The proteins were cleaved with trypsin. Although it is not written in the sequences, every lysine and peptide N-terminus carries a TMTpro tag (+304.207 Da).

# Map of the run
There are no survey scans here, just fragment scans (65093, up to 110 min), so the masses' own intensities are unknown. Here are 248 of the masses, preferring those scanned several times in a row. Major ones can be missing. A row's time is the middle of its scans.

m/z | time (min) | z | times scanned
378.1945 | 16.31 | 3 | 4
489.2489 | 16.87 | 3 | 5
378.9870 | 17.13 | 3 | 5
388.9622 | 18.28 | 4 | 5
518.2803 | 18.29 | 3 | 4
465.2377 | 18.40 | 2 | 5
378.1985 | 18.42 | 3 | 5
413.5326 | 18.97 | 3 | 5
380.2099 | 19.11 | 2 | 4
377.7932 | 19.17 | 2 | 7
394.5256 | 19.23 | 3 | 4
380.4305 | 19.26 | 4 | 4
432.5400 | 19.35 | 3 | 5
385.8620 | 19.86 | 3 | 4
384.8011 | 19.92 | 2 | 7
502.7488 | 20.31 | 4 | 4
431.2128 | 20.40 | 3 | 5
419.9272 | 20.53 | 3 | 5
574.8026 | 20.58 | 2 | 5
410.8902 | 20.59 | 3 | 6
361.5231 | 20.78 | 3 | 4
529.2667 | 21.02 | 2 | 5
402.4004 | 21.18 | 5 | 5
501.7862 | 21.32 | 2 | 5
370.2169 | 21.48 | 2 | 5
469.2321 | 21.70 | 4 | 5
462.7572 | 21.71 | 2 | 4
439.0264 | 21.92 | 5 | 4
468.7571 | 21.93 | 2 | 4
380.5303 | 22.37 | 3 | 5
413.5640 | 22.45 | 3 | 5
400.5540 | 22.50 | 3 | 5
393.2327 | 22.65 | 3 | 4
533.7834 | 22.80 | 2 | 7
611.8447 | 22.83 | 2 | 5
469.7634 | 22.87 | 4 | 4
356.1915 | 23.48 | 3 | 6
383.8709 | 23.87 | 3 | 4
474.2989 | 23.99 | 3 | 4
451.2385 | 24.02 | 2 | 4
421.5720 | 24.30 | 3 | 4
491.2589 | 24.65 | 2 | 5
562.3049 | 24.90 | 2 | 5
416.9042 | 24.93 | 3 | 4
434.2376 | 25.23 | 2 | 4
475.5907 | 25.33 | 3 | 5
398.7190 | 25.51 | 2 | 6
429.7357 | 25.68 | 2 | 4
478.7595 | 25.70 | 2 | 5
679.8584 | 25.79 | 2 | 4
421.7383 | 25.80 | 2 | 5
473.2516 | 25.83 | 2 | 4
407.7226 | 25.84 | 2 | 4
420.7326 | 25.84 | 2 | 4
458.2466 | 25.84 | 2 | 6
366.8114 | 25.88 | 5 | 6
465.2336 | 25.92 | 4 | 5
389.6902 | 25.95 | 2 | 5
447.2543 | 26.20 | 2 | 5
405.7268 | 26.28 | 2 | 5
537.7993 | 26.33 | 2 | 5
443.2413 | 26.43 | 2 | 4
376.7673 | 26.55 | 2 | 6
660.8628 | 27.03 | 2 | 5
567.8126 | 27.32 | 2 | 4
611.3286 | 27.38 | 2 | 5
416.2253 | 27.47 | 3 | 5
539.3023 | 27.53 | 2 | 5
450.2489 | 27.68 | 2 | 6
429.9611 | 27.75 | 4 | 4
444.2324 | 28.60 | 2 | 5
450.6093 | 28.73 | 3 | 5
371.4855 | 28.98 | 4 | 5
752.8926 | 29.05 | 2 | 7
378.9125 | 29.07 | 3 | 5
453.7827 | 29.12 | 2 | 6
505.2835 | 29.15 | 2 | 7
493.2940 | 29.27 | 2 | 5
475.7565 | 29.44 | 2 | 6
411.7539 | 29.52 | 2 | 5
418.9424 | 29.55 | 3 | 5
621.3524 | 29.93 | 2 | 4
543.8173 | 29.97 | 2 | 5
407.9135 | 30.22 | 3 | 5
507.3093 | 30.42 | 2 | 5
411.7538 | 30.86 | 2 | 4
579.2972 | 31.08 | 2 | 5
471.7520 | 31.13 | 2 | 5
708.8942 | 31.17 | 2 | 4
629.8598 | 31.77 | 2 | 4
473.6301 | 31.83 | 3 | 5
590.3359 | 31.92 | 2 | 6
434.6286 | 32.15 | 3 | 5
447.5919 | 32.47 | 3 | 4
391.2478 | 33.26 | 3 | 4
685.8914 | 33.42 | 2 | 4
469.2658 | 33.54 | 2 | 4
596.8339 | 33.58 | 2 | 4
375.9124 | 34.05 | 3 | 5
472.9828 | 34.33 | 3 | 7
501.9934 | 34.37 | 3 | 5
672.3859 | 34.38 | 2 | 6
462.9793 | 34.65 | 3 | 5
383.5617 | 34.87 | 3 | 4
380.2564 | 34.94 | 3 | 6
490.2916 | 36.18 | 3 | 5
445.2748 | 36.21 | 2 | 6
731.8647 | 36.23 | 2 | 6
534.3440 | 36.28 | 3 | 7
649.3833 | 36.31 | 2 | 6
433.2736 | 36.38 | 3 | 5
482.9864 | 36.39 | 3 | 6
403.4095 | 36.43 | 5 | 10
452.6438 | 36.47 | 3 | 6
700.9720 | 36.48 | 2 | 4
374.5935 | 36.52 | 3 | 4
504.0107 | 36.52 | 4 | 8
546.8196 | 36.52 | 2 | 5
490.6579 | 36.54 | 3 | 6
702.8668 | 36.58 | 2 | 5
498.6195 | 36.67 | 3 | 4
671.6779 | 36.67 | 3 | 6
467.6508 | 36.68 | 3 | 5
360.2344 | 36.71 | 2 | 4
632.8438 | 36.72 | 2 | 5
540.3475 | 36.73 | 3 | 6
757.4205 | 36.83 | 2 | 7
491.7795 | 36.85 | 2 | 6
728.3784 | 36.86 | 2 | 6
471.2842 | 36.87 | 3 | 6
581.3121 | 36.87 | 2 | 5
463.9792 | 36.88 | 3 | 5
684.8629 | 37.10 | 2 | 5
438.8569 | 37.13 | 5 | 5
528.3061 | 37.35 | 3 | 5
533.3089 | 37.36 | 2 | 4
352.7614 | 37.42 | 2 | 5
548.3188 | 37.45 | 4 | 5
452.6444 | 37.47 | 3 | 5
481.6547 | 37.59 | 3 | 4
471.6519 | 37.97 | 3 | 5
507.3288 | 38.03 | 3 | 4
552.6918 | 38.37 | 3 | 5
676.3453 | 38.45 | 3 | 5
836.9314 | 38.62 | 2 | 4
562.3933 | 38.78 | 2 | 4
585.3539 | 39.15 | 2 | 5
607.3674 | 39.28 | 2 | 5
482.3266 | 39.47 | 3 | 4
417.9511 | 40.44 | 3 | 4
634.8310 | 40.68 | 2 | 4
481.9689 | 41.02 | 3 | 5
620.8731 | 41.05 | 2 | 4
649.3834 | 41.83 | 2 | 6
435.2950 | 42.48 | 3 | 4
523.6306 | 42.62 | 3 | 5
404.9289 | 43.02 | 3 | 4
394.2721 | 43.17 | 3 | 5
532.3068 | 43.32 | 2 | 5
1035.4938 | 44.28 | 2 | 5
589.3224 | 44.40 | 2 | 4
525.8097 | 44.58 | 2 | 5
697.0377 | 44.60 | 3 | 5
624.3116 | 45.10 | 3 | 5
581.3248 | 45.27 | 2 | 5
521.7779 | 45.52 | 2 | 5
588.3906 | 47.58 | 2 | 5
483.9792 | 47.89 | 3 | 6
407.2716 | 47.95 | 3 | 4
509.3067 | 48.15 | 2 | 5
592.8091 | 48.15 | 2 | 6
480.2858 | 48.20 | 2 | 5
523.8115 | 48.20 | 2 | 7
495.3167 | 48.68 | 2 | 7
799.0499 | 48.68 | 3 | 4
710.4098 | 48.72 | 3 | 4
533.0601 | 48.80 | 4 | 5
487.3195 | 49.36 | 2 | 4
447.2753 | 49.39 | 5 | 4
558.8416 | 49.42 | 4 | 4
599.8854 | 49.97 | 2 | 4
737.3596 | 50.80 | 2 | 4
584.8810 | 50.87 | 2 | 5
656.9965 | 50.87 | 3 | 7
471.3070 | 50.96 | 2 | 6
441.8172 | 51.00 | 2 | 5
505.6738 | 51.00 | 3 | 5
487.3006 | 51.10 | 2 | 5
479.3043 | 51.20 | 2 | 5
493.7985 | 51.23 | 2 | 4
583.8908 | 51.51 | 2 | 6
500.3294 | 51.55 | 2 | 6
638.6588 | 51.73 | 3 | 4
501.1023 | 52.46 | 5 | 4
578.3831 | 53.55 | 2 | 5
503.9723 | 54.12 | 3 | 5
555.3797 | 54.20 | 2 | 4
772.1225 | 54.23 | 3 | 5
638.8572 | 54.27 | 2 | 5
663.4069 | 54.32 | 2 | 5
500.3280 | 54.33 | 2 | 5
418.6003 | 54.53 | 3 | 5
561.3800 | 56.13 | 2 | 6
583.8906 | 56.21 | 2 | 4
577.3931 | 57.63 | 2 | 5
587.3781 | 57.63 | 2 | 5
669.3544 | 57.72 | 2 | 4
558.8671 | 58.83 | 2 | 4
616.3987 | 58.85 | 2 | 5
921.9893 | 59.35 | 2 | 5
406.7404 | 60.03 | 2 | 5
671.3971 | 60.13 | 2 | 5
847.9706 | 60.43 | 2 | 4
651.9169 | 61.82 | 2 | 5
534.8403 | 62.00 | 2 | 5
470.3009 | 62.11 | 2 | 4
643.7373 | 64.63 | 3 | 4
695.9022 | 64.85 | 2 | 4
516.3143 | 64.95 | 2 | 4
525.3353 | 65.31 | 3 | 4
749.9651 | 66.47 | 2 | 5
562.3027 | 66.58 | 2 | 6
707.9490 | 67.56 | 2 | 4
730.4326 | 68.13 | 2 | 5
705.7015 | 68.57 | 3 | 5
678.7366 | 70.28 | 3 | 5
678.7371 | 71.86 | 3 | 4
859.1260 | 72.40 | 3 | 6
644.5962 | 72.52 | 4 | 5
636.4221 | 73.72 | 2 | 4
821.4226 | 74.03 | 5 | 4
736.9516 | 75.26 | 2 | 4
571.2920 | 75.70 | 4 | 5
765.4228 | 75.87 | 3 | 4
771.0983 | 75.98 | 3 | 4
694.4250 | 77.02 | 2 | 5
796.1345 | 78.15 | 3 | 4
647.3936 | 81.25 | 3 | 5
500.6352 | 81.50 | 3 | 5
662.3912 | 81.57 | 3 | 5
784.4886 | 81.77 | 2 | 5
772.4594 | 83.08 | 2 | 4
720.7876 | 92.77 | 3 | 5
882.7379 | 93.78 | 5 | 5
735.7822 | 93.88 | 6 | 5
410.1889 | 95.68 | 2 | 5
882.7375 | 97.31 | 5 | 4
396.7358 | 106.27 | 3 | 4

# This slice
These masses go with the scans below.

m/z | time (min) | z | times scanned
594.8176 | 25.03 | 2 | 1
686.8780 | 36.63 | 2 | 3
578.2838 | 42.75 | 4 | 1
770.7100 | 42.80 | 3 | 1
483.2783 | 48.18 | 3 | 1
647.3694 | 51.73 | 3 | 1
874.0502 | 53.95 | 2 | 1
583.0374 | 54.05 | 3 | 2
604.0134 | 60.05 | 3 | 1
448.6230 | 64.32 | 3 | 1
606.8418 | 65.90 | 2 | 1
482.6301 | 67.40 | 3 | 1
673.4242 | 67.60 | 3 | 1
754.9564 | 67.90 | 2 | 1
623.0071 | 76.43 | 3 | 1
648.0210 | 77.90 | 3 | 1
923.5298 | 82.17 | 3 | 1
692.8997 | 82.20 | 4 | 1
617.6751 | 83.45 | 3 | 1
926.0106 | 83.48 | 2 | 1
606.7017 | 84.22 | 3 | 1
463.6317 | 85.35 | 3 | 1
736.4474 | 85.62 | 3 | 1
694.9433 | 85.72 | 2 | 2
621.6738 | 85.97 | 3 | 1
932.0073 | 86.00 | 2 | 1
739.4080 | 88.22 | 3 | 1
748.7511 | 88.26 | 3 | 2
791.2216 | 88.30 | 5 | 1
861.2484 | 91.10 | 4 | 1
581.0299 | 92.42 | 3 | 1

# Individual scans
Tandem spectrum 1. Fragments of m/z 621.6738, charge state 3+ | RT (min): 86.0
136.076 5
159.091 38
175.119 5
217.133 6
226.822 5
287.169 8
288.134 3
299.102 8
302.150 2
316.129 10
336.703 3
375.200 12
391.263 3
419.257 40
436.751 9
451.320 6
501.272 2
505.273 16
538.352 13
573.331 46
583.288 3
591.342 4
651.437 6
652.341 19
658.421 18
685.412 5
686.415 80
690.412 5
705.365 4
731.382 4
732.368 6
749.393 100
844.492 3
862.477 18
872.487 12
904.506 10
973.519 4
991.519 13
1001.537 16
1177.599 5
First choice: NPGLWELPFGTTAR
Match probability: 99%
Lower-ranked matches: n/a
Matched peaks:
136.076 5 ?
159.091 38 W immonium
175.119 5 y_1
217.133 6 ?
226.822 5 ?
287.169 8 ?
288.134 3 int(WE-CO)
299.102 8 ?
302.150 2 int(PFG)
316.129 10 int(WE)
336.703 3 ?
375.200 12 y_7(2+)
391.263 3 a_1
419.257 40 b_1
436.751 9 ?
451.320 6 ?
501.272 2 ?
505.273 16 y_5
538.352 13 ?
573.331 46 b_3
583.288 3 int(PGLWE)
591.342 4 ?
651.437 6 ?
652.341 19 y_6
658.421 18 a_4
685.412 5 ?
686.415 80 b_4
690.412 5 ?
705.365 4 ?
731.382 4 y_7-H2O
732.368 6 y_7-NH3
749.393 100 y_7
844.492 3 ?
862.477 18 y_8
872.487 12 b_5
904.506 10 ?
973.519 4 ?
991.519 13 y_9
1001.537 16 b_6
1177.599 5 y_10

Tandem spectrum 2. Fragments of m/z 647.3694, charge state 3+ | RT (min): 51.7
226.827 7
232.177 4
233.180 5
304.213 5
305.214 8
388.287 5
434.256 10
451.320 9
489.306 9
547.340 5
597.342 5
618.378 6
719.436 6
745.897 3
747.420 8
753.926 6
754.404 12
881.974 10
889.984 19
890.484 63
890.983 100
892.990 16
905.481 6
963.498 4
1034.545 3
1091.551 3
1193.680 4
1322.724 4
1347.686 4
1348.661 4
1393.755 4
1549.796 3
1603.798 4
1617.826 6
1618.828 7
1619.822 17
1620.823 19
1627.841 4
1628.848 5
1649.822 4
First choice: ELAESEGAIERK
Match probability: 99%
Lower-ranked matches: n/a
Matched peaks:
226.827 7 ?
232.177 4 ?
233.180 5 ?
304.213 5 y_2(2+)
305.214 8 cleaved tag
388.287 5 ?
434.256 10 b_1
451.320 9 y_1
489.306 9 y_6(2+)
547.340 5 b_2
597.342 5 y_8(2+)
618.378 6 b_3
719.436 6 y_3-NH3
745.897 3 ?
747.420 8 b_4
753.926 6 y_11(2+)
754.404 12 ?
881.974 10 ?
889.984 19 ?
890.484 63 ?
890.983 100 ?
892.990 16 ?
905.481 6 ?
963.498 4 b_6
1034.545 3 ?
1091.551 3 b_8
1193.680 4 y_8
1322.724 4 y_9
1347.686 4 ?
1348.661 4 ?
1393.755 4 y_10
1549.796 3 ?
1603.798 4 ?
1617.826 6 ?
1618.828 7 ?
1619.822 17 ?
1620.823 19 ?
1627.841 4 ?
1628.848 5 ?
1649.822 4 ?

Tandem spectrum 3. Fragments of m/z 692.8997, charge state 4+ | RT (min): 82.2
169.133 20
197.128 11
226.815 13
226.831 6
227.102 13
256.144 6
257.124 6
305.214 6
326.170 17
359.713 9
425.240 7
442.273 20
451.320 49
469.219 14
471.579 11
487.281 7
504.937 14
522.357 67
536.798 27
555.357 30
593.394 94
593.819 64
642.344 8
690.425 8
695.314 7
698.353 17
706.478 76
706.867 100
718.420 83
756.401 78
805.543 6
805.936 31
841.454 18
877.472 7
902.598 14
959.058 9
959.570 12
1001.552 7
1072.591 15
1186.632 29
First choice: HLYPWANPEVVAANPVIAAK
Match probability: 99%
Lower-ranked matches: n/a
Matched peaks:
169.133 20 int(PV-CO)
197.128 11 int(PV)
226.815 13 ?
226.831 6 ?
227.102 13 int(PE)
256.144 6 ?
257.124 6 int(AAN)
305.214 6 cleaved tag
326.170 17 int(PEV)
359.713 9 b_3(2+)
425.240 7 int(PEVV)
442.273 20 b_1
451.320 49 y_1
469.219 14 int(PWAN)
471.579 11 ?
487.281 7 ?
504.937 14 ?
522.357 67 y_2
536.798 27 b_6(2+)
555.357 30 b_2
593.394 94 y_3
593.819 64 b_7(2+)
642.344 8 b_8(2+)
690.425 8 a_3
695.314 7 int(PWANPE)
698.353 17 b_9-NH3(2+)
706.478 76 y_4
706.867 100 b_9(2+)
718.420 83 b_3
756.401 78 b_10(2+)
805.543 6 y_5
805.936 31 b_11(2+)
841.454 18 b_12(2+)
877.472 7 ?
902.598 14 y_6
959.058 9 ?
959.570 12 ?
1001.552 7 b_5
1072.591 15 b_6
1186.632 29 b_7

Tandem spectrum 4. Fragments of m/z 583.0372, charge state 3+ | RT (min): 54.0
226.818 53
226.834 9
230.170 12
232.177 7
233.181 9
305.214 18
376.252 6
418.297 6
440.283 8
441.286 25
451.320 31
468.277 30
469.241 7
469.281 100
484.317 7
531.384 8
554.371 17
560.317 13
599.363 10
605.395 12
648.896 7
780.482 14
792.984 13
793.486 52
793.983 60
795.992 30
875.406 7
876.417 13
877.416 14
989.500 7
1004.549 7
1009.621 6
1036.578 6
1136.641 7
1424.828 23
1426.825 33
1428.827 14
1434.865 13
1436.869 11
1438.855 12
First choice: MKVTEVK
Match probability: 90%
Lower-ranked matches: n/a
Matched peaks:
226.818 53 ?
226.834 9 ?
230.170 12 ?
232.177 7 ?
233.181 9 ?
305.214 18 cleaved tag
376.252 6 ?
418.297 6 ?
440.283 8 y_5(2+)
441.286 25 ?
451.320 31 y_1
468.277 30 ?
469.241 7 ?
469.281 100 ?
484.317 7 b_3(2+)
531.384 8 ?
554.371 17 ?
560.317 13 ?
599.363 10 b_5(2+)
605.395 12 ?
648.896 7 b_6(2+)
780.482 14 y_4
792.984 13 ?
793.486 52 ?
793.983 60 ?
795.992 30 ?
875.406 7 ?
876.417 13 ?
877.416 14 ?
989.500 7 ?
1004.549 7 ?
1009.621 6 ?
1036.578 6 ?
1136.641 7 ?
1424.828 23 ?
1426.825 33 ?
1428.827 14 ?
1434.865 13 ?
1436.869 11 ?
1438.855 12 ?

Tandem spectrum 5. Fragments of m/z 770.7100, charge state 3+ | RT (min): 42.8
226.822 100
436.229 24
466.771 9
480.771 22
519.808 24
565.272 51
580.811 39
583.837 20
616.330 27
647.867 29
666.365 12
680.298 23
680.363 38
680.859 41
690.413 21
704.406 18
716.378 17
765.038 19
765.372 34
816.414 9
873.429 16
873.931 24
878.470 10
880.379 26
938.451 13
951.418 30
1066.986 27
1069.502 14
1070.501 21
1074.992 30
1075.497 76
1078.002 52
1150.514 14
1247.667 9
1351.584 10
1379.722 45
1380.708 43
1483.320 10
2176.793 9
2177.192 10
First choice: RFHSQAEAQAAEDEFNR
Match probability: 99%
Lower-ranked matches: n/a
Matched peaks:
226.822 100 ?
436.229 24 y_3
466.771 9 ?
480.771 22 b_5(2+)
519.808 24 ?
565.272 51 y_4
580.811 39 b_7(2+)
583.837 20 ?
616.330 27 b_8(2+)
647.867 29 ?
666.365 12 ?
680.298 23 y_5
680.363 38 b_9(2+)
680.859 41 b_9(2+) 13C
690.413 21 ?
704.406 18 ?
716.378 17 ?
765.038 19 precursor-NH3(3+)
765.372 34 precursor-NH3(3+) 13C
816.414 9 ?
873.429 16 b_13(2+)
873.931 24 b_13(2+) 13C
878.470 10 ?
880.379 26 y_7
938.451 13 ?
951.418 30 y_8
1066.986 27 ?
1069.502 14 ?
1070.501 21 ?
1074.992 30 ?
1075.497 76 ?
1078.002 52 ?
1150.514 14 y_10
1247.667 9 ?
1351.584 10 ?
1379.722 45 ?
1380.708 43 ?
1483.320 10 ?
2176.793 9 ?
2177.192 10 ?

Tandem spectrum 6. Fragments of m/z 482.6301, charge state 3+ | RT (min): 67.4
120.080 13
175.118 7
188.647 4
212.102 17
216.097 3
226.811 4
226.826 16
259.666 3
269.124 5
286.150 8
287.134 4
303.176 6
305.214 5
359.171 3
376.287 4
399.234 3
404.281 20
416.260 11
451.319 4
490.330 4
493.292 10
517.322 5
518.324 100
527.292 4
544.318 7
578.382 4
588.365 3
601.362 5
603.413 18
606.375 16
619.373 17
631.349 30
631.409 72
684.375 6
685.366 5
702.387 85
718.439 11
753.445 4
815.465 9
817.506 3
First choice: VNLIASQIQR
Match probability: 99%
Lower-ranked matches: n/a
Matched peaks:
120.080 13 ?
175.118 7 y_1
188.647 4 ?
212.102 17 ?
216.097 3 int(SQ)
226.811 4 ?
226.826 16 ?
259.666 3 ?
269.124 5 int(ASQ-H2O)
286.150 8 y_2-NH3
287.134 4 int(ASQ)
303.176 6 y_2
305.214 5 cleaved tag
359.171 3 ?
376.287 4 a_1
399.234 3 y_3-NH3
404.281 20 b_1
416.260 11 y_3
451.319 4 ?
490.330 4 a_2
493.292 10 ?
517.322 5 ?
518.324 100 b_2
527.292 4 y_4-NH3
544.318 7 y_4
578.382 4 ?
588.365 3 ?
601.362 5 ?
603.413 18 a_3
606.375 16 ?
619.373 17 ?
631.349 30 y_5
631.409 72 b_3
684.375 6 y_6-H2O
685.366 5 y_6-NH3
702.387 85 y_6
718.439 11 ?
753.445 4 ?
815.465 9 y_7
817.506 3 ?

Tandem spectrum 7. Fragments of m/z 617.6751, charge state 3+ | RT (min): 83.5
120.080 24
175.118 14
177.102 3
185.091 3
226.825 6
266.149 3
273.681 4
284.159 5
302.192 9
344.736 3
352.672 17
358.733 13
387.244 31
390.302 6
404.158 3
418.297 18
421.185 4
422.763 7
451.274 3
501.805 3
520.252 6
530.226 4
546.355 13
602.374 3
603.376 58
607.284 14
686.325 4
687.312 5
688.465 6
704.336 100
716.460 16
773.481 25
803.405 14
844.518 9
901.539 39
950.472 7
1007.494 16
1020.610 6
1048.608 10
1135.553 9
First choice: IQGLGAGFVPSVMDR
Match probability: 99%
Lower-ranked matches: n/a
Matched peaks:
120.080 24 F immonium
175.118 14 y_1
177.102 3 ?
185.091 3 int(PS)
226.825 6 ?
266.149 3 int(VPS-H2O)
273.681 4 ?
284.159 5 int(VPS)
302.192 9 ?
344.736 3 ?
352.672 17 y_6(2+)
358.733 13 ?
387.244 31 ?
390.302 6 a_1
404.158 3 y_3-NH3
418.297 18 b_1
421.185 4 y_3
422.763 7 ?
451.274 3 ?
501.805 3 ?
520.252 6 y_4
530.226 4 int(PSVMD)
546.355 13 b_2
602.374 3 ?
603.376 58 b_3
607.284 14 y_5
686.325 4 y_6-H2O
687.312 5 y_6-NH3
688.465 6 a_4
704.336 100 y_6
716.460 16 b_4
773.481 25 b_5
803.405 14 y_7
844.518 9 b_6
901.539 39 b_7
950.472 7 y_8
1007.494 16 y_9
1020.610 6 a_8
1048.608 10 b_8
1135.553 9 y_11

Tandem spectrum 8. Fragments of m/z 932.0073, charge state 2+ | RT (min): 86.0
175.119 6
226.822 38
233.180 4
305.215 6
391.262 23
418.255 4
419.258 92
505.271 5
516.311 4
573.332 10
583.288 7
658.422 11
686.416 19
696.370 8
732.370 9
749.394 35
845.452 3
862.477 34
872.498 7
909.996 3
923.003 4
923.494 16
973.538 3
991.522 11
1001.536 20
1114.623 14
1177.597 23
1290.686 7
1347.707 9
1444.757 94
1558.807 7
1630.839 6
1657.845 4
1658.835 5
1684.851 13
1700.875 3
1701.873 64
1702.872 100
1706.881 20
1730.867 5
Same neutral mass as scan 1, at another charge and at about the same time. Shared peaks include scan 1's b_5, b_6, y_1, y_5, y_7, y_8, y_9 and y_10.
First choice: NPGLWELPFGTTAR
Match probability: 99%
Lower-ranked matches: n/a
Matched peaks:
175.119 6 y_1
226.822 38 ?
233.180 4 ?
305.215 6 cleaved tag
391.262 23 a_1
418.255 4 ?
419.258 92 b_1
505.271 5 y_5
516.311 4 b_2
573.332 10 b_3
583.288 7 int(PGLWE)
658.422 11 a_4
686.416 19 b_4
696.370 8 int(PGLWEL)
732.370 9 y_7-NH3
749.394 35 y_7
845.452 3 y_8-NH3
862.477 34 y_8
872.498 7 b_5
909.996 3 ?
923.003 4 precursor-H2O(2+)
923.494 16 precursor-NH3(2+)
973.538 3 a_6
991.522 11 y_9
1001.536 20 b_6
1114.623 14 b_7
1177.597 23 y_10
1290.686 7 y_11
1347.707 9 y_12
1444.757 94 y_13
1558.807 7 ?
1630.839 6 ?
1657.845 4 ?
1658.835 5 ?
1684.851 13 ?
1700.875 3 ?
1701.873 64 ?
1702.872 100 ?
1706.881 20 ?
1730.867 5 ?

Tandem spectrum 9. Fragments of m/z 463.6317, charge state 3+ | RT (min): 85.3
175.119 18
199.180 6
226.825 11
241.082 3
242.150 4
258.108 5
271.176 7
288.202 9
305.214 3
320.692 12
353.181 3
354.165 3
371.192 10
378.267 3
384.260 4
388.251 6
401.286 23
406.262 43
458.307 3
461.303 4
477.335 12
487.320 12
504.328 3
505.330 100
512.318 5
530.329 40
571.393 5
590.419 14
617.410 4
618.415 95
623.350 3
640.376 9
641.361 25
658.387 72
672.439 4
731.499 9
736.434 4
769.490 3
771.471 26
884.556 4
First choice: TVLIQELIR
Match probability: 99%
Lower-ranked matches: n/a
Matched peaks:
175.119 18 y_1
199.180 6 ?
226.825 11 ?
241.082 3 ?
242.150 4 int(IQ)
258.108 5 int(QE)
271.176 7 y_2-NH3
288.202 9 y_2
305.214 3 cleaved tag
320.692 12 y_5-H2O(2+)
353.181 3 int(IQE-H2O)
354.165 3 ?
371.192 10 int(IQE)
378.267 3 a_1
384.260 4 y_3-NH3
388.251 6 ?
401.286 23 y_3
406.262 43 b_1
458.307 3 ?
461.303 4 ?
477.335 12 a_2
487.320 12 b_2-H2O
504.328 3 ?
505.330 100 b_2
512.318 5 y_4-H2O
530.329 40 y_4
571.393 5 ?
590.419 14 a_3
617.410 4 ?
618.415 95 b_3
623.350 3 ?
640.376 9 y_5-H2O
641.361 25 y_5-NH3
658.387 72 y_5
672.439 4 ?
731.499 9 b_4
736.434 4 ?
769.490 3 ?
771.471 26 y_6
884.556 4 y_7

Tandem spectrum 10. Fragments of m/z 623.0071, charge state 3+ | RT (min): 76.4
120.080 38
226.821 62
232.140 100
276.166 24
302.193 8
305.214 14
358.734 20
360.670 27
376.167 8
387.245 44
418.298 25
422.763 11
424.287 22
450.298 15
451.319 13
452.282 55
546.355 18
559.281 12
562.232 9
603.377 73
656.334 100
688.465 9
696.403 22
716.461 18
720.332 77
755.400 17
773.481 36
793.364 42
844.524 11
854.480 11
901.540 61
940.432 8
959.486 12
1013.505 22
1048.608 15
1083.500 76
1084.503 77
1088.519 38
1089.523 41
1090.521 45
Compared with scan 7, this peptide measures about 16.00 Da heavier. Shared peaks include scan 7's b_1, b_2, b_3, b_4, b_5, b_6, b_7 and b_8. Moved by the same mass, divided by the ion's charge: scan 7's y_6 to 720.332, y_6(2+) to 360.670.
First choice: IQGLGAGFVPSVM[Oxidation]DR
Match probability: 99%
Lower-ranked matches: n/a
Matched peaks:
120.080 38 F immonium
226.821 62 ?
232.140 100 ?
276.166 24 ?
302.193 8 ?
305.214 14 cleaved tag
358.734 20 ?
360.670 27 y_6(2+)
376.167 8 ?
387.245 44 ?
418.298 25 b_1
422.763 11 ?
424.287 22 ?
450.298 15 ?
451.319 13 ?
452.282 55 ?
546.355 18 b_2
559.281 12 y_5-CH4SO
562.232 9 ?
603.377 73 b_3
656.334 100 y_6-CH4SO
688.465 9 a_4
696.403 22 ?
716.461 18 b_4
720.332 77 y_6
755.400 17 y_7-CH4SO
773.481 36 b_5
793.364 42 ?
844.524 11 b_6
854.480 11 ?
901.540 61 b_7
940.432 8 ?
959.486 12 y_9-CH4SO
1013.505 22 ?
1048.608 15 b_8
1083.500 76 ?
1084.503 77 ?
1088.519 38 ?
1089.523 41 ?
1090.521 45 ?

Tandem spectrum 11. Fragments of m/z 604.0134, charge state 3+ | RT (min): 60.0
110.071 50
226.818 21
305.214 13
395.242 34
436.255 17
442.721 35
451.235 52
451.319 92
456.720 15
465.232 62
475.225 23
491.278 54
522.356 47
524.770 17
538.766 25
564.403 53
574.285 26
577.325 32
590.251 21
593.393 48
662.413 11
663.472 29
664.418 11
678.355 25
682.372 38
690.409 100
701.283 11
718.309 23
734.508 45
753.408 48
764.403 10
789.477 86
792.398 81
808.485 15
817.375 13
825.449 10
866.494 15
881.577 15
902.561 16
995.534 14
First choice: MNQNHFAVLK
Match probability: 99%
Lower-ranked matches: n/a
Matched peaks:
110.071 50 H immonium
226.818 21 ?
305.214 13 cleaved tag
395.242 34 ?
436.255 17 b_1
442.721 35 ?
451.235 52 ?
451.319 92 y_1
456.720 15 b_5-NH3(2+)
465.232 62 b_5(2+)
475.225 23 ?
491.278 54 ?
522.356 47 ?
524.770 17 ?
538.766 25 b_6(2+)
564.403 53 y_2
574.285 26 b_7(2+)
577.325 32 ?
590.251 21 ?
593.393 48 ?
662.413 11 ?
663.472 29 y_3
664.418 11 ?
678.355 25 b_3
682.372 38 ?
690.409 100 ?
701.283 11 ?
718.309 23 ?
734.508 45 y_4
753.408 48 ?
764.403 10 a_4
789.477 86 ?
792.398 81 b_4
808.485 15 ?
817.375 13 ?
825.449 10 ?
866.494 15 ?
881.577 15 y_5
902.561 16 ?
995.534 14 ?

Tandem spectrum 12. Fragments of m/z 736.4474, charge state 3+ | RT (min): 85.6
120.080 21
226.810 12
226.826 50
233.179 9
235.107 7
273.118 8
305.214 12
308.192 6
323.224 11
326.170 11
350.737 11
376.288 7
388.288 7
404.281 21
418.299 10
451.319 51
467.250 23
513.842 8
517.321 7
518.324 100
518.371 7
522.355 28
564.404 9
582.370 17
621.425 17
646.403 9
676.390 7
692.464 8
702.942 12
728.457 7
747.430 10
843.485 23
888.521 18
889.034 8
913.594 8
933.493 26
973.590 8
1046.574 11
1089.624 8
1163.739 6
First choice: SNLGAN[Deamidated]AILGVSLAVAK
Match probability: 95%
Lower-ranked matches: n/a
Matched peaks:
120.080 21 ?
226.810 12 ?
226.826 50 ?
233.179 9 ?
235.107 7 ?
273.118 8 ?
305.214 12 cleaved tag
308.192 6 ?
323.224 11 ?
326.170 11 ?
350.737 11 ?
376.288 7 ?
388.288 7 ?
404.281 21 ?
418.299 10 ?
451.319 51 y_1
467.250 23 ?
513.842 8 ?
517.321 7 ?
518.324 100 ?
518.371 7 ?
522.355 28 y_2
564.404 9 ?
582.370 17 ?
621.425 17 y_3
646.403 9 ?
676.390 7 b_4
692.464 8 y_4
702.942 12 ?
728.457 7 ?
747.430 10 b_5
843.485 23 ?
888.521 18 ?
889.034 8 ?
913.594 8 ?
933.493 26 b_7
973.590 8 ?
1046.574 11 b_8
1089.624 8 ?
1163.739 6 ?

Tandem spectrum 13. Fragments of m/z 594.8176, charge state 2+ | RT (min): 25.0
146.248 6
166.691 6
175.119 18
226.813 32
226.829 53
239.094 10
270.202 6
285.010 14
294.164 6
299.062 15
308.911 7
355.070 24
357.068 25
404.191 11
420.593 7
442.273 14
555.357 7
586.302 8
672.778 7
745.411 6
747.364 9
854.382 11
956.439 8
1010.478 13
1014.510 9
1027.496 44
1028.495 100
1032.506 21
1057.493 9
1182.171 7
First choice: HLTENDR
Match probability: 90%
Lower-ranked matches: n/a
Matched peaks:
146.248 6 ?
166.691 6 ?
175.119 18 y_1
226.813 32 ?
226.829 53 ?
239.094 10 ?
270.202 6 ?
285.010 14 ?
294.164 6 ?
299.062 15 ?
308.911 7 ?
355.070 24 ?
357.068 25 ?
404.191 11 y_3
420.593 7 ?
442.273 14 b_1
555.357 7 b_2
586.302 8 precursor-NH3(2+)
672.778 7 ?
745.411 6 ?
747.364 9 y_6
854.382 11 ?
956.439 8 ?
1010.478 13 ?
1014.510 9 b_6
1027.496 44 ?
1028.495 100 ?
1032.506 21 ?
1057.493 9 ?
1182.171 7 ?

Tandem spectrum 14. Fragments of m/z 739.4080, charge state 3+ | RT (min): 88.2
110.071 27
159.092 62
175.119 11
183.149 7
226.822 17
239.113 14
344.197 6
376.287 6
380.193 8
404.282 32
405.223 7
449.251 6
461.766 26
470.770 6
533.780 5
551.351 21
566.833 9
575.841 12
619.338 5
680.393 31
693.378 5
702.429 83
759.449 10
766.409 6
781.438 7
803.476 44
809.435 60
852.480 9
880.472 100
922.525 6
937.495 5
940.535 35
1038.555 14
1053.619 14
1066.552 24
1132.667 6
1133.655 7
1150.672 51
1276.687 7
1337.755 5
First choice: VFEEAWPLHTPFVIAR
Match probability: 99%
Lower-ranked matches: n/a
Matched peaks:
110.071 27 H immonium
159.092 62 W immonium
175.119 11 y_1
183.149 7 ?
226.822 17 ?
239.113 14 int(HT)
344.197 6 int(PFV)
376.287 6 a_1
380.193 8 ?
404.282 32 b_1
405.223 7 ?
449.251 6 int(PLHT)
461.766 26 y_8-H2O(2+)
470.770 6 y_8(2+)
533.780 5 ?
551.351 21 b_2
566.833 9 y_10-H2O(2+)
575.841 12 y_10(2+)
619.338 5 ?
680.393 31 b_3
693.378 5 ?
702.429 83 y_6
759.449 10 ?
766.409 6 ?
781.438 7 a_4
803.476 44 y_7
809.435 60 b_4
852.480 9 a_5
880.472 100 b_5
922.525 6 y_8-H2O
937.495 5 ?
940.535 35 y_8
1038.555 14 a_6
1053.619 14 y_9
1066.552 24 b_6
1132.667 6 y_10-H2O
1133.655 7 y_10-NH3
1150.672 51 y_10
1276.687 7 b_8
1337.755 5 ?

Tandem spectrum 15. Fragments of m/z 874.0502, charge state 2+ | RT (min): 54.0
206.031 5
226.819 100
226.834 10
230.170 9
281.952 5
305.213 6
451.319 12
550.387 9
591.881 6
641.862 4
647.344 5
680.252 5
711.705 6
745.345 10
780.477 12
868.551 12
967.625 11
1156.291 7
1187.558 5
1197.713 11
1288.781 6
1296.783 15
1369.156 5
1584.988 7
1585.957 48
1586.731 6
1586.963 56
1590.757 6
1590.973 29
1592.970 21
First choice: MKVTEVK
Match probability: 95%
Lower-ranked matches: n/a
Matched peaks:
206.031 5 ?
226.819 100 ?
226.834 10 ?
230.170 9 ?
281.952 5 ?
305.213 6 cleaved tag
451.319 12 y_1
550.387 9 y_2
591.881 6 ?
641.862 4 ?
647.344 5 ?
680.252 5 ?
711.705 6 ?
745.345 10 ?
780.477 12 y_4
868.551 12 b_2
967.625 11 b_3
1156.291 7 ?
1187.558 5 ?
1197.713 11 b_5
1288.781 6 ?
1296.783 15 b_6
1369.156 5 ?
1584.988 7 ?
1585.957 48 ?
1586.731 6 ?
1586.963 56 ?
1590.757 6 ?
1590.973 29 ?
1592.970 21 ?

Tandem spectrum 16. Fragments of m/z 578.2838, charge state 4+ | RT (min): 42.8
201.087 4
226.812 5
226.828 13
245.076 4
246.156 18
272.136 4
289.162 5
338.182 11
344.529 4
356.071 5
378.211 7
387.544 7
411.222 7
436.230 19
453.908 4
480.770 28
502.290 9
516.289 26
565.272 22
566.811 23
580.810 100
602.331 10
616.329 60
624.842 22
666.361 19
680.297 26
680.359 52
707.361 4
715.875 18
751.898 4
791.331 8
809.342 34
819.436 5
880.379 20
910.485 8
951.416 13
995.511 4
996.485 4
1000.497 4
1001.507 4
The same neutral mass as scan 5, in a different charge state and at about the same time. Recurring here: that scan's b_7(2+), b_8(2+), b_9(2+), y_3, y_4, y_5, y_7 and y_8.
First choice: RFHSQAEAQAAEDEFNR
Match probability: 99%
Lower-ranked matches: n/a
Matched peaks:
201.087 4 int(AE)
226.812 5 ?
226.828 13 ?
245.076 4 int(ED)
246.156 18 ?
272.136 4 y_2-NH3
289.162 5 y_2
338.182 11 ?
344.529 4 b_6(3+)
356.071 5 ?
378.211 7 ?
387.544 7 b_7(3+)
411.222 7 b_8(3+)
436.230 19 y_3
453.908 4 b_9(3+)
480.770 28 b_5(2+)
502.290 9 ?
516.289 26 b_6(2+)
565.272 22 y_4
566.811 23 ?
580.810 100 b_7(2+)
602.331 10 ?
616.329 60 b_8(2+)
624.842 22 ?
666.361 19 ?
680.297 26 y_5
680.359 52 b_9(2+)
707.361 4 b_10-NH3(2+)
715.875 18 b_10(2+)
751.898 4 ?
791.331 8 y_6-H2O
809.342 34 y_6
819.436 5 ?
880.379 20 y_7
910.485 8 ?
951.416 13 y_8
995.511 4 ?
996.485 4 ?
1000.497 4 ?
1001.507 4 ?

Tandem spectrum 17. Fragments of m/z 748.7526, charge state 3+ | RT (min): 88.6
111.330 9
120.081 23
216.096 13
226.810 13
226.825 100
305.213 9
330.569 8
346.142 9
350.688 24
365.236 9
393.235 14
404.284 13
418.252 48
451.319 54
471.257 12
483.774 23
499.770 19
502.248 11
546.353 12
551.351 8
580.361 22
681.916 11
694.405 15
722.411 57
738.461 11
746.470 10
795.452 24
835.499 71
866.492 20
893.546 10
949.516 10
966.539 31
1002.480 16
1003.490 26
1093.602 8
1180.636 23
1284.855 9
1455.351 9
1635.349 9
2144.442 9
First choice: VFGNLMVDVVATNEK
Match probability: 99%
Lower-ranked matches: n/a
Matched peaks:
111.330 9 ?
120.081 23 F immonium
216.096 13 int(TN)
226.810 13 ?
226.825 100 ?
305.213 9 cleaved tag
330.569 8 ?
346.142 9 int(MVD)
350.688 24 ?
365.236 9 ?
393.235 14 ?
404.284 13 b_1
418.252 48 ?
451.319 54 y_1
471.257 12 ?
483.774 23 ?
499.770 19 ?
502.248 11 ?
546.353 12 ?
551.351 8 b_2
580.361 22 y_2
681.916 11 ?
694.405 15 y_3
722.411 57 b_4
738.461 11 ?
746.470 10 ?
795.452 24 y_4
835.499 71 b_5
866.492 20 y_5
893.546 10 ?
949.516 10 b_6-NH3
966.539 31 b_6
1002.480 16 ?
1003.490 26 ?
1093.602 8 ?
1180.636 23 b_8
1284.855 9 ?
1455.351 9 ?
1635.349 9 ?
2144.442 9 ?

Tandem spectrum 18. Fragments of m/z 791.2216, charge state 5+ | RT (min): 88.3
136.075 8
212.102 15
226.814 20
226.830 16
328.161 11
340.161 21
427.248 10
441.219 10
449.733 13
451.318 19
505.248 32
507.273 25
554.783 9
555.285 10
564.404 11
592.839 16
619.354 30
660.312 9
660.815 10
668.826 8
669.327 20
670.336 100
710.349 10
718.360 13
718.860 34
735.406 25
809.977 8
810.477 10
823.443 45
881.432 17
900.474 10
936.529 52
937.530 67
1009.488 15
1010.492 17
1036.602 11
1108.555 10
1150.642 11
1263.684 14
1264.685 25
First choice: unassigned

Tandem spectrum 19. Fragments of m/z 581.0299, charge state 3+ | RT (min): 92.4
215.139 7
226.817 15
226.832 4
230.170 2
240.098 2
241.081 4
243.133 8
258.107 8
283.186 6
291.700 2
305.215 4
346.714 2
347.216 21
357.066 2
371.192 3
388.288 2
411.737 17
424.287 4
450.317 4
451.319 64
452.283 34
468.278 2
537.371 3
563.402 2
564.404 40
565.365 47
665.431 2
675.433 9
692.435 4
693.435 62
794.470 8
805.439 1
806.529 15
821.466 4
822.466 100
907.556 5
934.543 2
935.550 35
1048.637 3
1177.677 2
First choice: FIQELIELK
Match probability: 99%
Lower-ranked matches: n/a
Matched peaks:
215.139 7 int(EL-CO)
226.817 15 ?
226.832 4 ?
230.170 2 ?
240.098 2 int(QE-H2O)
241.081 4 ?
243.133 8 int(EL)
258.107 8 int(QE)
283.186 6 ?
291.700 2 ?
305.215 4 cleaved tag
346.714 2 ?
347.216 21 ?
357.066 2 ?
371.192 3 int(IQE)
388.288 2 ?
411.737 17 ?
424.287 4 a_1
450.317 4 ?
451.319 64 y_1
452.283 34 b_1
468.278 2 ?
537.371 3 a_2
563.402 2 ?
564.404 40 y_2
565.365 47 b_2
665.431 2 a_3
675.433 9 y_3-H2O
692.435 4 ?
693.435 62 ?
794.470 8 a_4
805.439 1 b_4-NH3
806.529 15 y_4
821.466 4 ?
822.466 100 b_4
907.556 5 a_5
934.543 2 ?
935.550 35 b_5
1048.637 3 b_6
1177.677 2 b_7

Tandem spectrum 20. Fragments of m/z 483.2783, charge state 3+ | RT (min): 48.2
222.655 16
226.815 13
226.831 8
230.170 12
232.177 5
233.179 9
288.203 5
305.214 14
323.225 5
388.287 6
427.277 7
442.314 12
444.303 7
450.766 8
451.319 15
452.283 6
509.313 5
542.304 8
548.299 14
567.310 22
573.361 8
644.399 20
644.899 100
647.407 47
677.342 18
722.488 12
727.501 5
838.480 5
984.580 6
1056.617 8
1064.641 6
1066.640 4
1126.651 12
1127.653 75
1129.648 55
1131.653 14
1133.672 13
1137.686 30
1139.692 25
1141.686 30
First choice: QDEIVDLRR
Match probability: 90%
Lower-ranked matches: n/a
Matched peaks:
222.655 16 y_3(2+)
226.815 13 ?
226.831 8 ?
230.170 12 ?
232.177 5 ?
233.179 9 ?
288.203 5 ?
305.214 14 cleaved tag
323.225 5 ?
388.287 6 ?
427.277 7 y_3-NH3
442.314 12 ?
444.303 7 y_3
450.766 8 y_7(2+)
451.319 15 ?
452.283 6 ?
509.313 5 ?
542.304 8 y_4-NH3
548.299 14 b_2
567.310 22 ?
573.361 8 ?
644.399 20 ?
644.899 100 ?
647.407 47 ?
677.342 18 b_3
722.488 12 ?
727.501 5 ?
838.480 5 ?
984.580 6 ?
1056.617 8 ?
1064.641 6 ?
1066.640 4 ?
1126.651 12 ?
1127.653 75 ?
1129.648 55 ?
1131.653 14 ?
1133.672 13 ?
1137.686 30 ?
1139.692 25 ?
1141.686 30 ?

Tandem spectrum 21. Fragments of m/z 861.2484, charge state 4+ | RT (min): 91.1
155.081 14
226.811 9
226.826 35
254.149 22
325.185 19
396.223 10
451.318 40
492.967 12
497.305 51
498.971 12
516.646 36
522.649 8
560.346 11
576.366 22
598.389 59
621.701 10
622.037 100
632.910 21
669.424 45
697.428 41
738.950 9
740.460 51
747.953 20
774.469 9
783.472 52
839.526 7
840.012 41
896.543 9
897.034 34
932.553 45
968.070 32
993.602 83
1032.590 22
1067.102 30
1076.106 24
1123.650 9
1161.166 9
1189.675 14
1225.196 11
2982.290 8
First choice: AEITKLETALNAAESLGGAPGVAAFK
Match probability: 99%
Lower-ranked matches: n/a
Matched peaks:
155.081 14 int(PG)
226.811 9 ?
226.826 35 ?
254.149 22 int(PGV)
325.185 19 int(APGV)
396.223 10 int(PGVAA)
451.318 40 y_1
492.967 12 ?
497.305 51 y_7(2+)
498.971 12 ?
516.646 36 ?
522.649 8 ?
560.346 11 ?
576.366 22 b_5(2+)
598.389 59 y_2
621.701 10 ?
622.037 100 ?
632.910 21 b_6(2+)
669.424 45 y_3
697.428 41 b_7(2+)
738.950 9 b_8-H2O(2+)
740.460 51 y_4
747.953 20 b_8(2+)
774.469 9 b_9-H2O(2+)
783.472 52 b_9(2+)
839.526 7 y_5
840.012 41 b_10(2+)
896.543 9 y_6
897.034 34 b_11(2+)
932.553 45 b_12(2+)
968.070 32 b_13(2+)
993.602 83 y_7
1032.590 22 b_14(2+)
1067.102 30 b_15-H2O(2+)
1076.106 24 b_15(2+)
1123.650 9 b_16-H2O(2+)
1161.166 9 b_17(2+)
1189.675 14 b_18(2+)
1225.196 11 b_19(2+)
2982.290 8 ?

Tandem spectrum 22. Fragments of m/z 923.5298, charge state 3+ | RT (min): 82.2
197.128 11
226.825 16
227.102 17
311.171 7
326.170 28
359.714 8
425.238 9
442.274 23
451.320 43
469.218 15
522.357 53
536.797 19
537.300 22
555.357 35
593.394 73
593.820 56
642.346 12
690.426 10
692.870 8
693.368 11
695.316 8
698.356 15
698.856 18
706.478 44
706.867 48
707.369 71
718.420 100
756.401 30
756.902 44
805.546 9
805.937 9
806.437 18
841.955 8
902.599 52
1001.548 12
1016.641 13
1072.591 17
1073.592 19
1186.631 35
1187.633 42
The same neutral mass as scan 3, at another charge and at about the same time. Recurring here: scan 3's b_10(2+), b_11(2+), y_1, y_2, y_3, y_4, y_5 and y_6.
First choice: HLYPWANPEVVAANPVIAAK
Match probability: 99%
Lower-ranked matches: n/a
Matched peaks:
197.128 11 int(PV)
226.825 16 ?
227.102 17 int(PE)
311.171 7 int(NPV)
326.170 28 int(PEV)
359.714 8 b_3(2+)
425.238 9 int(PEVV)
442.274 23 b_1
451.320 43 y_1
469.218 15 int(PWAN)
522.357 53 y_2
536.797 19 b_6(2+)
537.300 22 b_6(2+) 13C
555.357 35 b_2
593.394 73 y_3
593.820 56 b_7(2+)
642.346 12 b_8(2+)
690.426 10 a_3
692.870 8 ?
693.368 11 ?
695.316 8 int(PWANPE)
698.356 15 b_9-NH3(2+)
698.856 18 b_9-NH3(2+) 13C
706.478 44 y_4
706.867 48 b_9(2+)
707.369 71 b_9(2+) 13C
718.420 100 b_3
756.401 30 b_10(2+)
756.902 44 b_10(2+) 13C
805.546 9 y_5
805.937 9 b_11(2+)
806.437 18 ?
841.955 8 ?
902.599 52 y_6
1001.548 12 b_5
1016.641 13 y_7
1072.591 17 b_6
1073.592 19 b_6 13C
1186.631 35 b_7
1187.633 42 b_7 13C

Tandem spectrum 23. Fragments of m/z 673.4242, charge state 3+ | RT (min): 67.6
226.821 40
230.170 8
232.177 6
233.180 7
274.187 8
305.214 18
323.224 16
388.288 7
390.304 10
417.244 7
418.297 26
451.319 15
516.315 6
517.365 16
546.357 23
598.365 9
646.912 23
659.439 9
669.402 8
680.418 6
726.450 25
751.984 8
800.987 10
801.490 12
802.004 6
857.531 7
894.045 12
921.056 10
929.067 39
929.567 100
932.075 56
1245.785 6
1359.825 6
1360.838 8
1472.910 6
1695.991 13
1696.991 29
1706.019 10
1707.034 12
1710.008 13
First choice: LQINSKPIVIER
Match probability: 99%
Lower-ranked matches: n/a
Matched peaks:
226.821 40 ?
230.170 8 ?
232.177 6 ?
233.180 7 ?
274.187 8 ?
305.214 18 cleaved tag
323.224 16 ?
388.288 7 ?
390.304 10 a_1
417.244 7 y_3
418.297 26 b_1
451.319 15 ?
516.315 6 y_4
517.365 16 ?
546.357 23 b_2
598.365 9 ?
646.912 23 b_6(2+)
659.439 9 b_3
669.402 8 ?
680.418 6 y_9(2+)
726.450 25 y_6
751.984 8 b_8(2+)
800.987 10 y_11(2+)
801.490 12 y_11(2+) 13C
802.004 6 ?
857.531 7 ?
894.045 12 ?
921.056 10 ?
929.067 39 ?
929.567 100 ?
932.075 56 ?
1245.785 6 y_8
1359.825 6 y_9
1360.838 8 y_9 13C
1472.910 6 y_10
1695.991 13 ?
1696.991 29 ?
1706.019 10 ?
1707.034 12 ?
1710.008 13 ?

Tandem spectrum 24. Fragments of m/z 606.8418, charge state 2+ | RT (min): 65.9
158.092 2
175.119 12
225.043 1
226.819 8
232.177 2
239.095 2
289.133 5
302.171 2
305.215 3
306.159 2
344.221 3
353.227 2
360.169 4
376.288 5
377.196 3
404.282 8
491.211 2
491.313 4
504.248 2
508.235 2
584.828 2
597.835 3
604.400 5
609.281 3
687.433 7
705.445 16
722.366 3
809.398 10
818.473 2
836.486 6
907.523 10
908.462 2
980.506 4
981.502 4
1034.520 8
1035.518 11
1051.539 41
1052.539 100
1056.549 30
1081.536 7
First choice: VSLTMAMR
Match probability: 99%
Lower-ranked matches: n/a
Matched peaks:
158.092 2 y_1-NH3
175.119 12 y_1
225.043 1 ?
226.819 8 ?
232.177 2 ?
239.095 2 ?
289.133 5 y_2-NH3
302.171 2 int(SLT)
305.215 3 cleaved tag
306.159 2 y_2
344.221 3 ?
353.227 2 ?
360.169 4 y_3-NH3
376.288 5 a_1
377.196 3 y_3
404.282 8 b_1
491.211 2 y_4-NH3
491.313 4 b_2
504.248 2 ?
508.235 2 y_4
584.828 2 ?
597.835 3 precursor-H2O(2+)
604.400 5 b_3
609.281 3 y_5
687.433 7 b_4-H2O
705.445 16 b_4
722.366 3 y_6
809.398 10 y_7
818.473 2 b_5-H2O
836.486 6 b_5
907.523 10 b_6
908.462 2 ?
980.506 4 ?
981.502 4 ?
1034.520 8 ?
1035.518 11 ?
1051.539 41 ?
1052.539 100 ?
1056.549 30 ?
1081.536 7 ?

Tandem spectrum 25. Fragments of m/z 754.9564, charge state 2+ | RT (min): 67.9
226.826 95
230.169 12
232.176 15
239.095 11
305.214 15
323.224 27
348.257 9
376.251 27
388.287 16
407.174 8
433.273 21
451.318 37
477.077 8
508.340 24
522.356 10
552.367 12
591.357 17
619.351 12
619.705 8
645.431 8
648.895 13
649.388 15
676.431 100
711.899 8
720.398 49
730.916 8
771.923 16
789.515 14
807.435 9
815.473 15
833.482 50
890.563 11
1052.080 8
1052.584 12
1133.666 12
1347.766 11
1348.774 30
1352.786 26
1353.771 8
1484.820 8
First choice: AGWTLPAGK
Match probability: 99%
Lower-ranked matches: n/a
Matched peaks:
226.826 95 ?
230.169 12 ?
232.176 15 ?
239.095 11 ?
305.214 15 cleaved tag
323.224 27 ?
348.257 9 a_1
376.251 27 b_1
388.287 16 ?
407.174 8 ?
433.273 21 b_2
451.318 37 y_1
477.077 8 ?
508.340 24 y_2
522.356 10 ?
552.367 12 ?
591.357 17 a_3
619.351 12 b_3
619.705 8 ?
645.431 8 ?
648.895 13 ?
649.388 15 ?
676.431 100 y_4
711.899 8 ?
720.398 49 b_4
730.916 8 ?
771.923 16 ?
789.515 14 y_5
807.435 9 ?
815.473 15 b_5-H2O
833.482 50 b_5
890.563 11 y_6
1052.080 8 ?
1052.584 12 ?
1133.666 12 y_8
1347.766 11 ?
1348.774 30 ?
1352.786 26 ?
1353.771 8 ?
1484.820 8 ?

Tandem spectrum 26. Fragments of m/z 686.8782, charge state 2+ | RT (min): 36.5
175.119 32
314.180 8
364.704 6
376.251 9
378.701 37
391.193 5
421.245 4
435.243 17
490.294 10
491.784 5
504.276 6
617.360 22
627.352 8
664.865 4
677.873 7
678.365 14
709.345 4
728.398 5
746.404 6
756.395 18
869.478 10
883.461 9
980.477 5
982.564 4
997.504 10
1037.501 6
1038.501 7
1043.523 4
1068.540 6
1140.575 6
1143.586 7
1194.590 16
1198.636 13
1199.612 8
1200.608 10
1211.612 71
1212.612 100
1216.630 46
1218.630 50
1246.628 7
First choice: ANHEILTDR
Match probability: 99%
Lower-ranked matches: n/a
Matched peaks:
175.119 32 y_1
314.180 8 ?
364.704 6 y_6-H2O(2+)
376.251 9 b_1
378.701 37 b_4(2+)
391.193 5 y_3
421.245 4 ?
435.243 17 b_5(2+)
490.294 10 b_2
491.784 5 b_6(2+)
504.276 6 y_4
617.360 22 y_5
627.352 8 b_3
664.865 4 ?
677.873 7 precursor-H2O(2+)
678.365 14 precursor-NH3(2+)
709.345 4 ?
728.398 5 y_6-H2O
746.404 6 y_6
756.395 18 b_4
869.478 10 b_5
883.461 9 y_7
980.477 5 y_8-NH3
982.564 4 b_6
997.504 10 y_8
1037.501 6 ?
1038.501 7 ?
1043.523 4 ?
1068.540 6 ?
1140.575 6 ?
1143.586 7 ?
1194.590 16 ?
1198.636 13 b_8
1199.612 8 ?
1200.608 10 ?
1211.612 71 ?
1212.612 100 ?
1216.630 46 ?
1218.630 50 ?
1246.628 7 ?

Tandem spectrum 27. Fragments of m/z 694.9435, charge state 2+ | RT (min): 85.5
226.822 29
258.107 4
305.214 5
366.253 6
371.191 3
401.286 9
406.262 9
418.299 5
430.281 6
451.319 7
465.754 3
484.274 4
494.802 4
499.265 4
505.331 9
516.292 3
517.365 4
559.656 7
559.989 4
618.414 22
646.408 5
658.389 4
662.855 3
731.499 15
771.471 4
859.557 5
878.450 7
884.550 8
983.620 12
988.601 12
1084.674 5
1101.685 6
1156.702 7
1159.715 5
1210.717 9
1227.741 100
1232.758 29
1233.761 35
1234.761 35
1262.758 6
Same neutral mass as scan 9, at another charge and at about the same time. Shared peaks include scan 9's b_1, b_2, b_3, b_4, y_3, y_5, y_6 and y_7.
First choice: TVLIQELIR
Match probability: 99%
Lower-ranked matches: n/a
Matched peaks:
226.822 29 ?
258.107 4 ?
305.214 5 cleaved tag
366.253 6 ?
371.191 3 int(IQE)
401.286 9 y_3
406.262 9 b_1
418.299 5 ?
430.281 6 ?
451.319 7 ?
465.754 3 ?
484.274 4 int(LIQE)
494.802 4 ?
499.265 4 ?
505.331 9 b_2
516.292 3 ?
517.365 4 ?
559.656 7 ?
559.989 4 ?
618.414 22 b_3
646.408 5 ?
658.389 4 y_5
662.855 3 ?
731.499 15 b_4
771.471 4 y_6
859.557 5 b_5
878.450 7 ?
884.550 8 y_7
983.620 12 y_8
988.601 12 b_6
1084.674 5 ?
1101.685 6 b_7
1156.702 7 ?
1159.715 5 ?
1210.717 9 ?
1227.741 100 ?
1232.758 29 ?
1233.761 35 ?
1234.761 35 ?
1262.758 6 ?

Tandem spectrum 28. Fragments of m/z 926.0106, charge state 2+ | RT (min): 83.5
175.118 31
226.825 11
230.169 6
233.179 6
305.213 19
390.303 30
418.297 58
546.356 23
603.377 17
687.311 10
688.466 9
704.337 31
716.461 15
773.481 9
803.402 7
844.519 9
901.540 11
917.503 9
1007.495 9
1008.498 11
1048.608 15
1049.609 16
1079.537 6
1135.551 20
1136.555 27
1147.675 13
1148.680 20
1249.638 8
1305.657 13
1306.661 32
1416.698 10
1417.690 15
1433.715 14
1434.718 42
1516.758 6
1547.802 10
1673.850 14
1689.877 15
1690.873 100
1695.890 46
Same neutral mass as scan 7, at another charge and at about the same time. Shared peaks include that scan's b_6, b_7, b_8, y_1, y_6, y_7, y_9 and y_11.
First choice: IQGLGAGFVPSVMDR
Match probability: 99%
Lower-ranked matches: n/a
Matched peaks:
175.118 31 y_1
226.825 11 ?
230.169 6 ?
233.179 6 ?
305.213 19 cleaved tag
390.303 30 a_1
418.297 58 b_1
546.356 23 b_2
603.377 17 b_3
687.311 10 y_6-NH3
688.466 9 a_4
704.337 31 y_6
716.461 15 b_4
773.481 9 b_5
803.402 7 y_7
844.519 9 b_6
901.540 11 b_7
917.503 9 ?
1007.495 9 y_9
1008.498 11 y_9 13C
1048.608 15 b_8
1049.609 16 b_8 13C
1079.537 6 ?
1135.551 20 y_11
1136.555 27 y_11 13C
1147.675 13 b_9
1148.680 20 ?
1249.638 8 ?
1305.657 13 y_13
1306.661 32 ?
1416.698 10 y_14-NH3
1417.690 15 y_14-NH3 13C
1433.715 14 y_14
1434.718 42 ?
1516.758 6 ?
1547.802 10 ?
1673.850 14 ?
1689.877 15 ?
1690.873 100 ?
1695.890 46 ?

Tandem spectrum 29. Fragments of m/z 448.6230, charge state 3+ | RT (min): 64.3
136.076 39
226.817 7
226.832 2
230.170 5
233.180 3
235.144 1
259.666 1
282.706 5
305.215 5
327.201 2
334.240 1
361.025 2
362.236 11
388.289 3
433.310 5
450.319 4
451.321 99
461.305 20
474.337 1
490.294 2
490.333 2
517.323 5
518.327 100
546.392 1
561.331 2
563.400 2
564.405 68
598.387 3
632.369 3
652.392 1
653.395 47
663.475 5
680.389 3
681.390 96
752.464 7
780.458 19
First choice: GVGYVLK
Match probability: 99%
Lower-ranked matches: n/a
Matched peaks:
136.076 39 Y immonium
226.817 7 ?
226.832 2 ?
230.170 5 ?
233.180 3 ?
235.144 1 ?
259.666 1 ?
282.706 5 y_2(2+)
305.215 5 cleaved tag
327.201 2 ?
334.240 1 a_1
361.025 2 ?
362.236 11 b_1
388.289 3 ?
433.310 5 a_2
450.319 4 ?
451.321 99 y_1
461.305 20 b_2
474.337 1 ?
490.294 2 ?
490.333 2 a_3
517.323 5 ?
518.327 100 b_3
546.392 1 y_2-H2O
561.331 2 ?
563.400 2 ?
564.405 68 y_2
598.387 3 ?
632.369 3 ?
652.392 1 ?
653.395 47 a_4
663.475 5 y_3
680.389 3 ?
681.390 96 b_4
752.464 7 a_5
780.458 19 b_5

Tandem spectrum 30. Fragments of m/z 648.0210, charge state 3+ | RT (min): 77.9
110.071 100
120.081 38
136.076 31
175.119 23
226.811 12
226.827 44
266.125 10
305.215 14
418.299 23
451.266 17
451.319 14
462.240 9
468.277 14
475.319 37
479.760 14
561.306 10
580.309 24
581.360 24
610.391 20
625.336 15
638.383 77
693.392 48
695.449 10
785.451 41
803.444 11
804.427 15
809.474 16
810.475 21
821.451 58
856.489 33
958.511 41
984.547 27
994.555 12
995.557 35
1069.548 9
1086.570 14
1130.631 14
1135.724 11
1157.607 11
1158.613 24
First choice: LGYFAQHQLEYLR
Match probability: 99%
Lower-ranked matches: n/a
Matched peaks:
110.071 100 H immonium
120.081 38 F immonium
136.076 31 Y immonium
175.119 23 y_1
226.811 12 ?
226.827 44 ?
266.125 10 int(QH)
305.215 14 cleaved tag
418.299 23 b_1
451.266 17 y_3
451.319 14 ?
462.240 9 ?
468.277 14 ?
475.319 37 b_2
479.760 14 y_7(2+)
561.306 10 b_7(2+)
580.309 24 y_4
581.360 24 ?
610.391 20 a_3
625.336 15 b_8(2+)
638.383 77 b_3
693.392 48 y_5
695.449 10 ?
785.451 41 b_4
803.444 11 y_6-H2O
804.427 15 y_6-NH3
809.474 16 ?
810.475 21 ?
821.451 58 y_6
856.489 33 b_5
958.511 41 y_7
984.547 27 b_6
994.555 12 ?
995.557 35 ?
1069.548 9 y_8-NH3
1086.570 14 y_8
1130.631 14 ?
1135.724 11 ?
1157.607 11 y_9
1158.613 24 ?

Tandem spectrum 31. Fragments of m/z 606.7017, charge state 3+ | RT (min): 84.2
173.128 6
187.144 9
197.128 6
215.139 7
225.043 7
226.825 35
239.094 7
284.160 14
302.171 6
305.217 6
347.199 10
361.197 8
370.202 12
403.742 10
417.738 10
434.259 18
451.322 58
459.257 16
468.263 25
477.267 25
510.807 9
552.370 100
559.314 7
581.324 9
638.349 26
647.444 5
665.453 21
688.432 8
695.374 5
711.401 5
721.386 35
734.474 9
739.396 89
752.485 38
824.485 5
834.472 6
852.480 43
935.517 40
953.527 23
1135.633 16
First choice: EFGTLTLSLTK
Match probability: 99%
Lower-ranked matches: n/a
Matched peaks:
173.128 6 ?
187.144 9 int(TL-CO)
197.128 6 int(TL-H2O)
215.139 7 int(TL)
225.043 7 ?
226.825 35 ?
239.094 7 ?
284.160 14 int(TLS-H2O)
302.171 6 int(TLS)
305.217 6 cleaved tag
347.199 10 ?
361.197 8 ?
370.202 12 ?
403.742 10 ?
417.738 10 ?
434.259 18 b_1
451.322 58 y_1
459.257 16 ?
468.263 25 ?
477.267 25 ?
510.807 9 ?
552.370 100 y_2
559.314 7 ?
581.324 9 b_2
638.349 26 b_3
647.444 5 y_3-H2O
665.453 21 y_3
688.432 8 ?
695.374 5 ?
711.401 5 a_4
721.386 35 b_4-H2O
734.474 9 y_4-H2O
739.396 89 b_4
752.485 38 y_4
824.485 5 a_5
834.472 6 b_5-H2O
852.480 43 b_5
935.517 40 b_6-H2O
953.527 23 b_6
1135.633 16 b_8-H2O

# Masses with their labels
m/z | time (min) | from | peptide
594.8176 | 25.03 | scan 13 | HLTENDR
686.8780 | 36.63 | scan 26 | ANHEILTDR
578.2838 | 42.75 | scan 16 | RFHSQAEAQAAEDEFNR
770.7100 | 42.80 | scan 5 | RFHSQAEAQAAEDEFNR
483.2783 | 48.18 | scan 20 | QDEIVDLRR
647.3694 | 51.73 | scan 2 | ELAESEGAIERK
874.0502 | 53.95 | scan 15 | MKVTEVK
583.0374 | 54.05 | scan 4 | MKVTEVK
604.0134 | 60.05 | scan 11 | MNQNHFAVLK
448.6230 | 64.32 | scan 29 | GVGYVLK
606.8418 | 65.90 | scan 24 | VSLTMAMR
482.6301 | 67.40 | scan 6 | VNLIASQIQR
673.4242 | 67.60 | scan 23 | LQINSKPIVIER
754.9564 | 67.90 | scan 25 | AGWTLPAGK
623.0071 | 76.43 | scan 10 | IQGLGAGFVPSVM[Oxidation]DR
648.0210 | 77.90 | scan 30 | LGYFAQHQLEYLR
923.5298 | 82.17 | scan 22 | HLYPWANPEVVAANPVIAAK
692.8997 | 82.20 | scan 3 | HLYPWANPEVVAANPVIAAK
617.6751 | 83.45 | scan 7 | IQGLGAGFVPSVMDR
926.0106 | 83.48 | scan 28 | IQGLGAGFVPSVMDR
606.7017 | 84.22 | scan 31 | EFGTLTLSLTK
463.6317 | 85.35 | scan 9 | TVLIQELIR
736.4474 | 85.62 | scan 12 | SNLGAN[Deamidated]AILGVSLAVAK
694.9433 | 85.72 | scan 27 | TVLIQELIR
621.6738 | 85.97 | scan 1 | NPGLWELPFGTTAR
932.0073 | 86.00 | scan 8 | NPGLWELPFGTTAR
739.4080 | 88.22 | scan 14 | VFEEAWPLHTPFVIAR
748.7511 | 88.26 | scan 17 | VFGNLMVDVVATNEK
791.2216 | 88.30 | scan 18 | no label
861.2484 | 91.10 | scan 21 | AEITKLETALNAAESLGGAPGVAAFK
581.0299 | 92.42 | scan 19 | FIQELIELK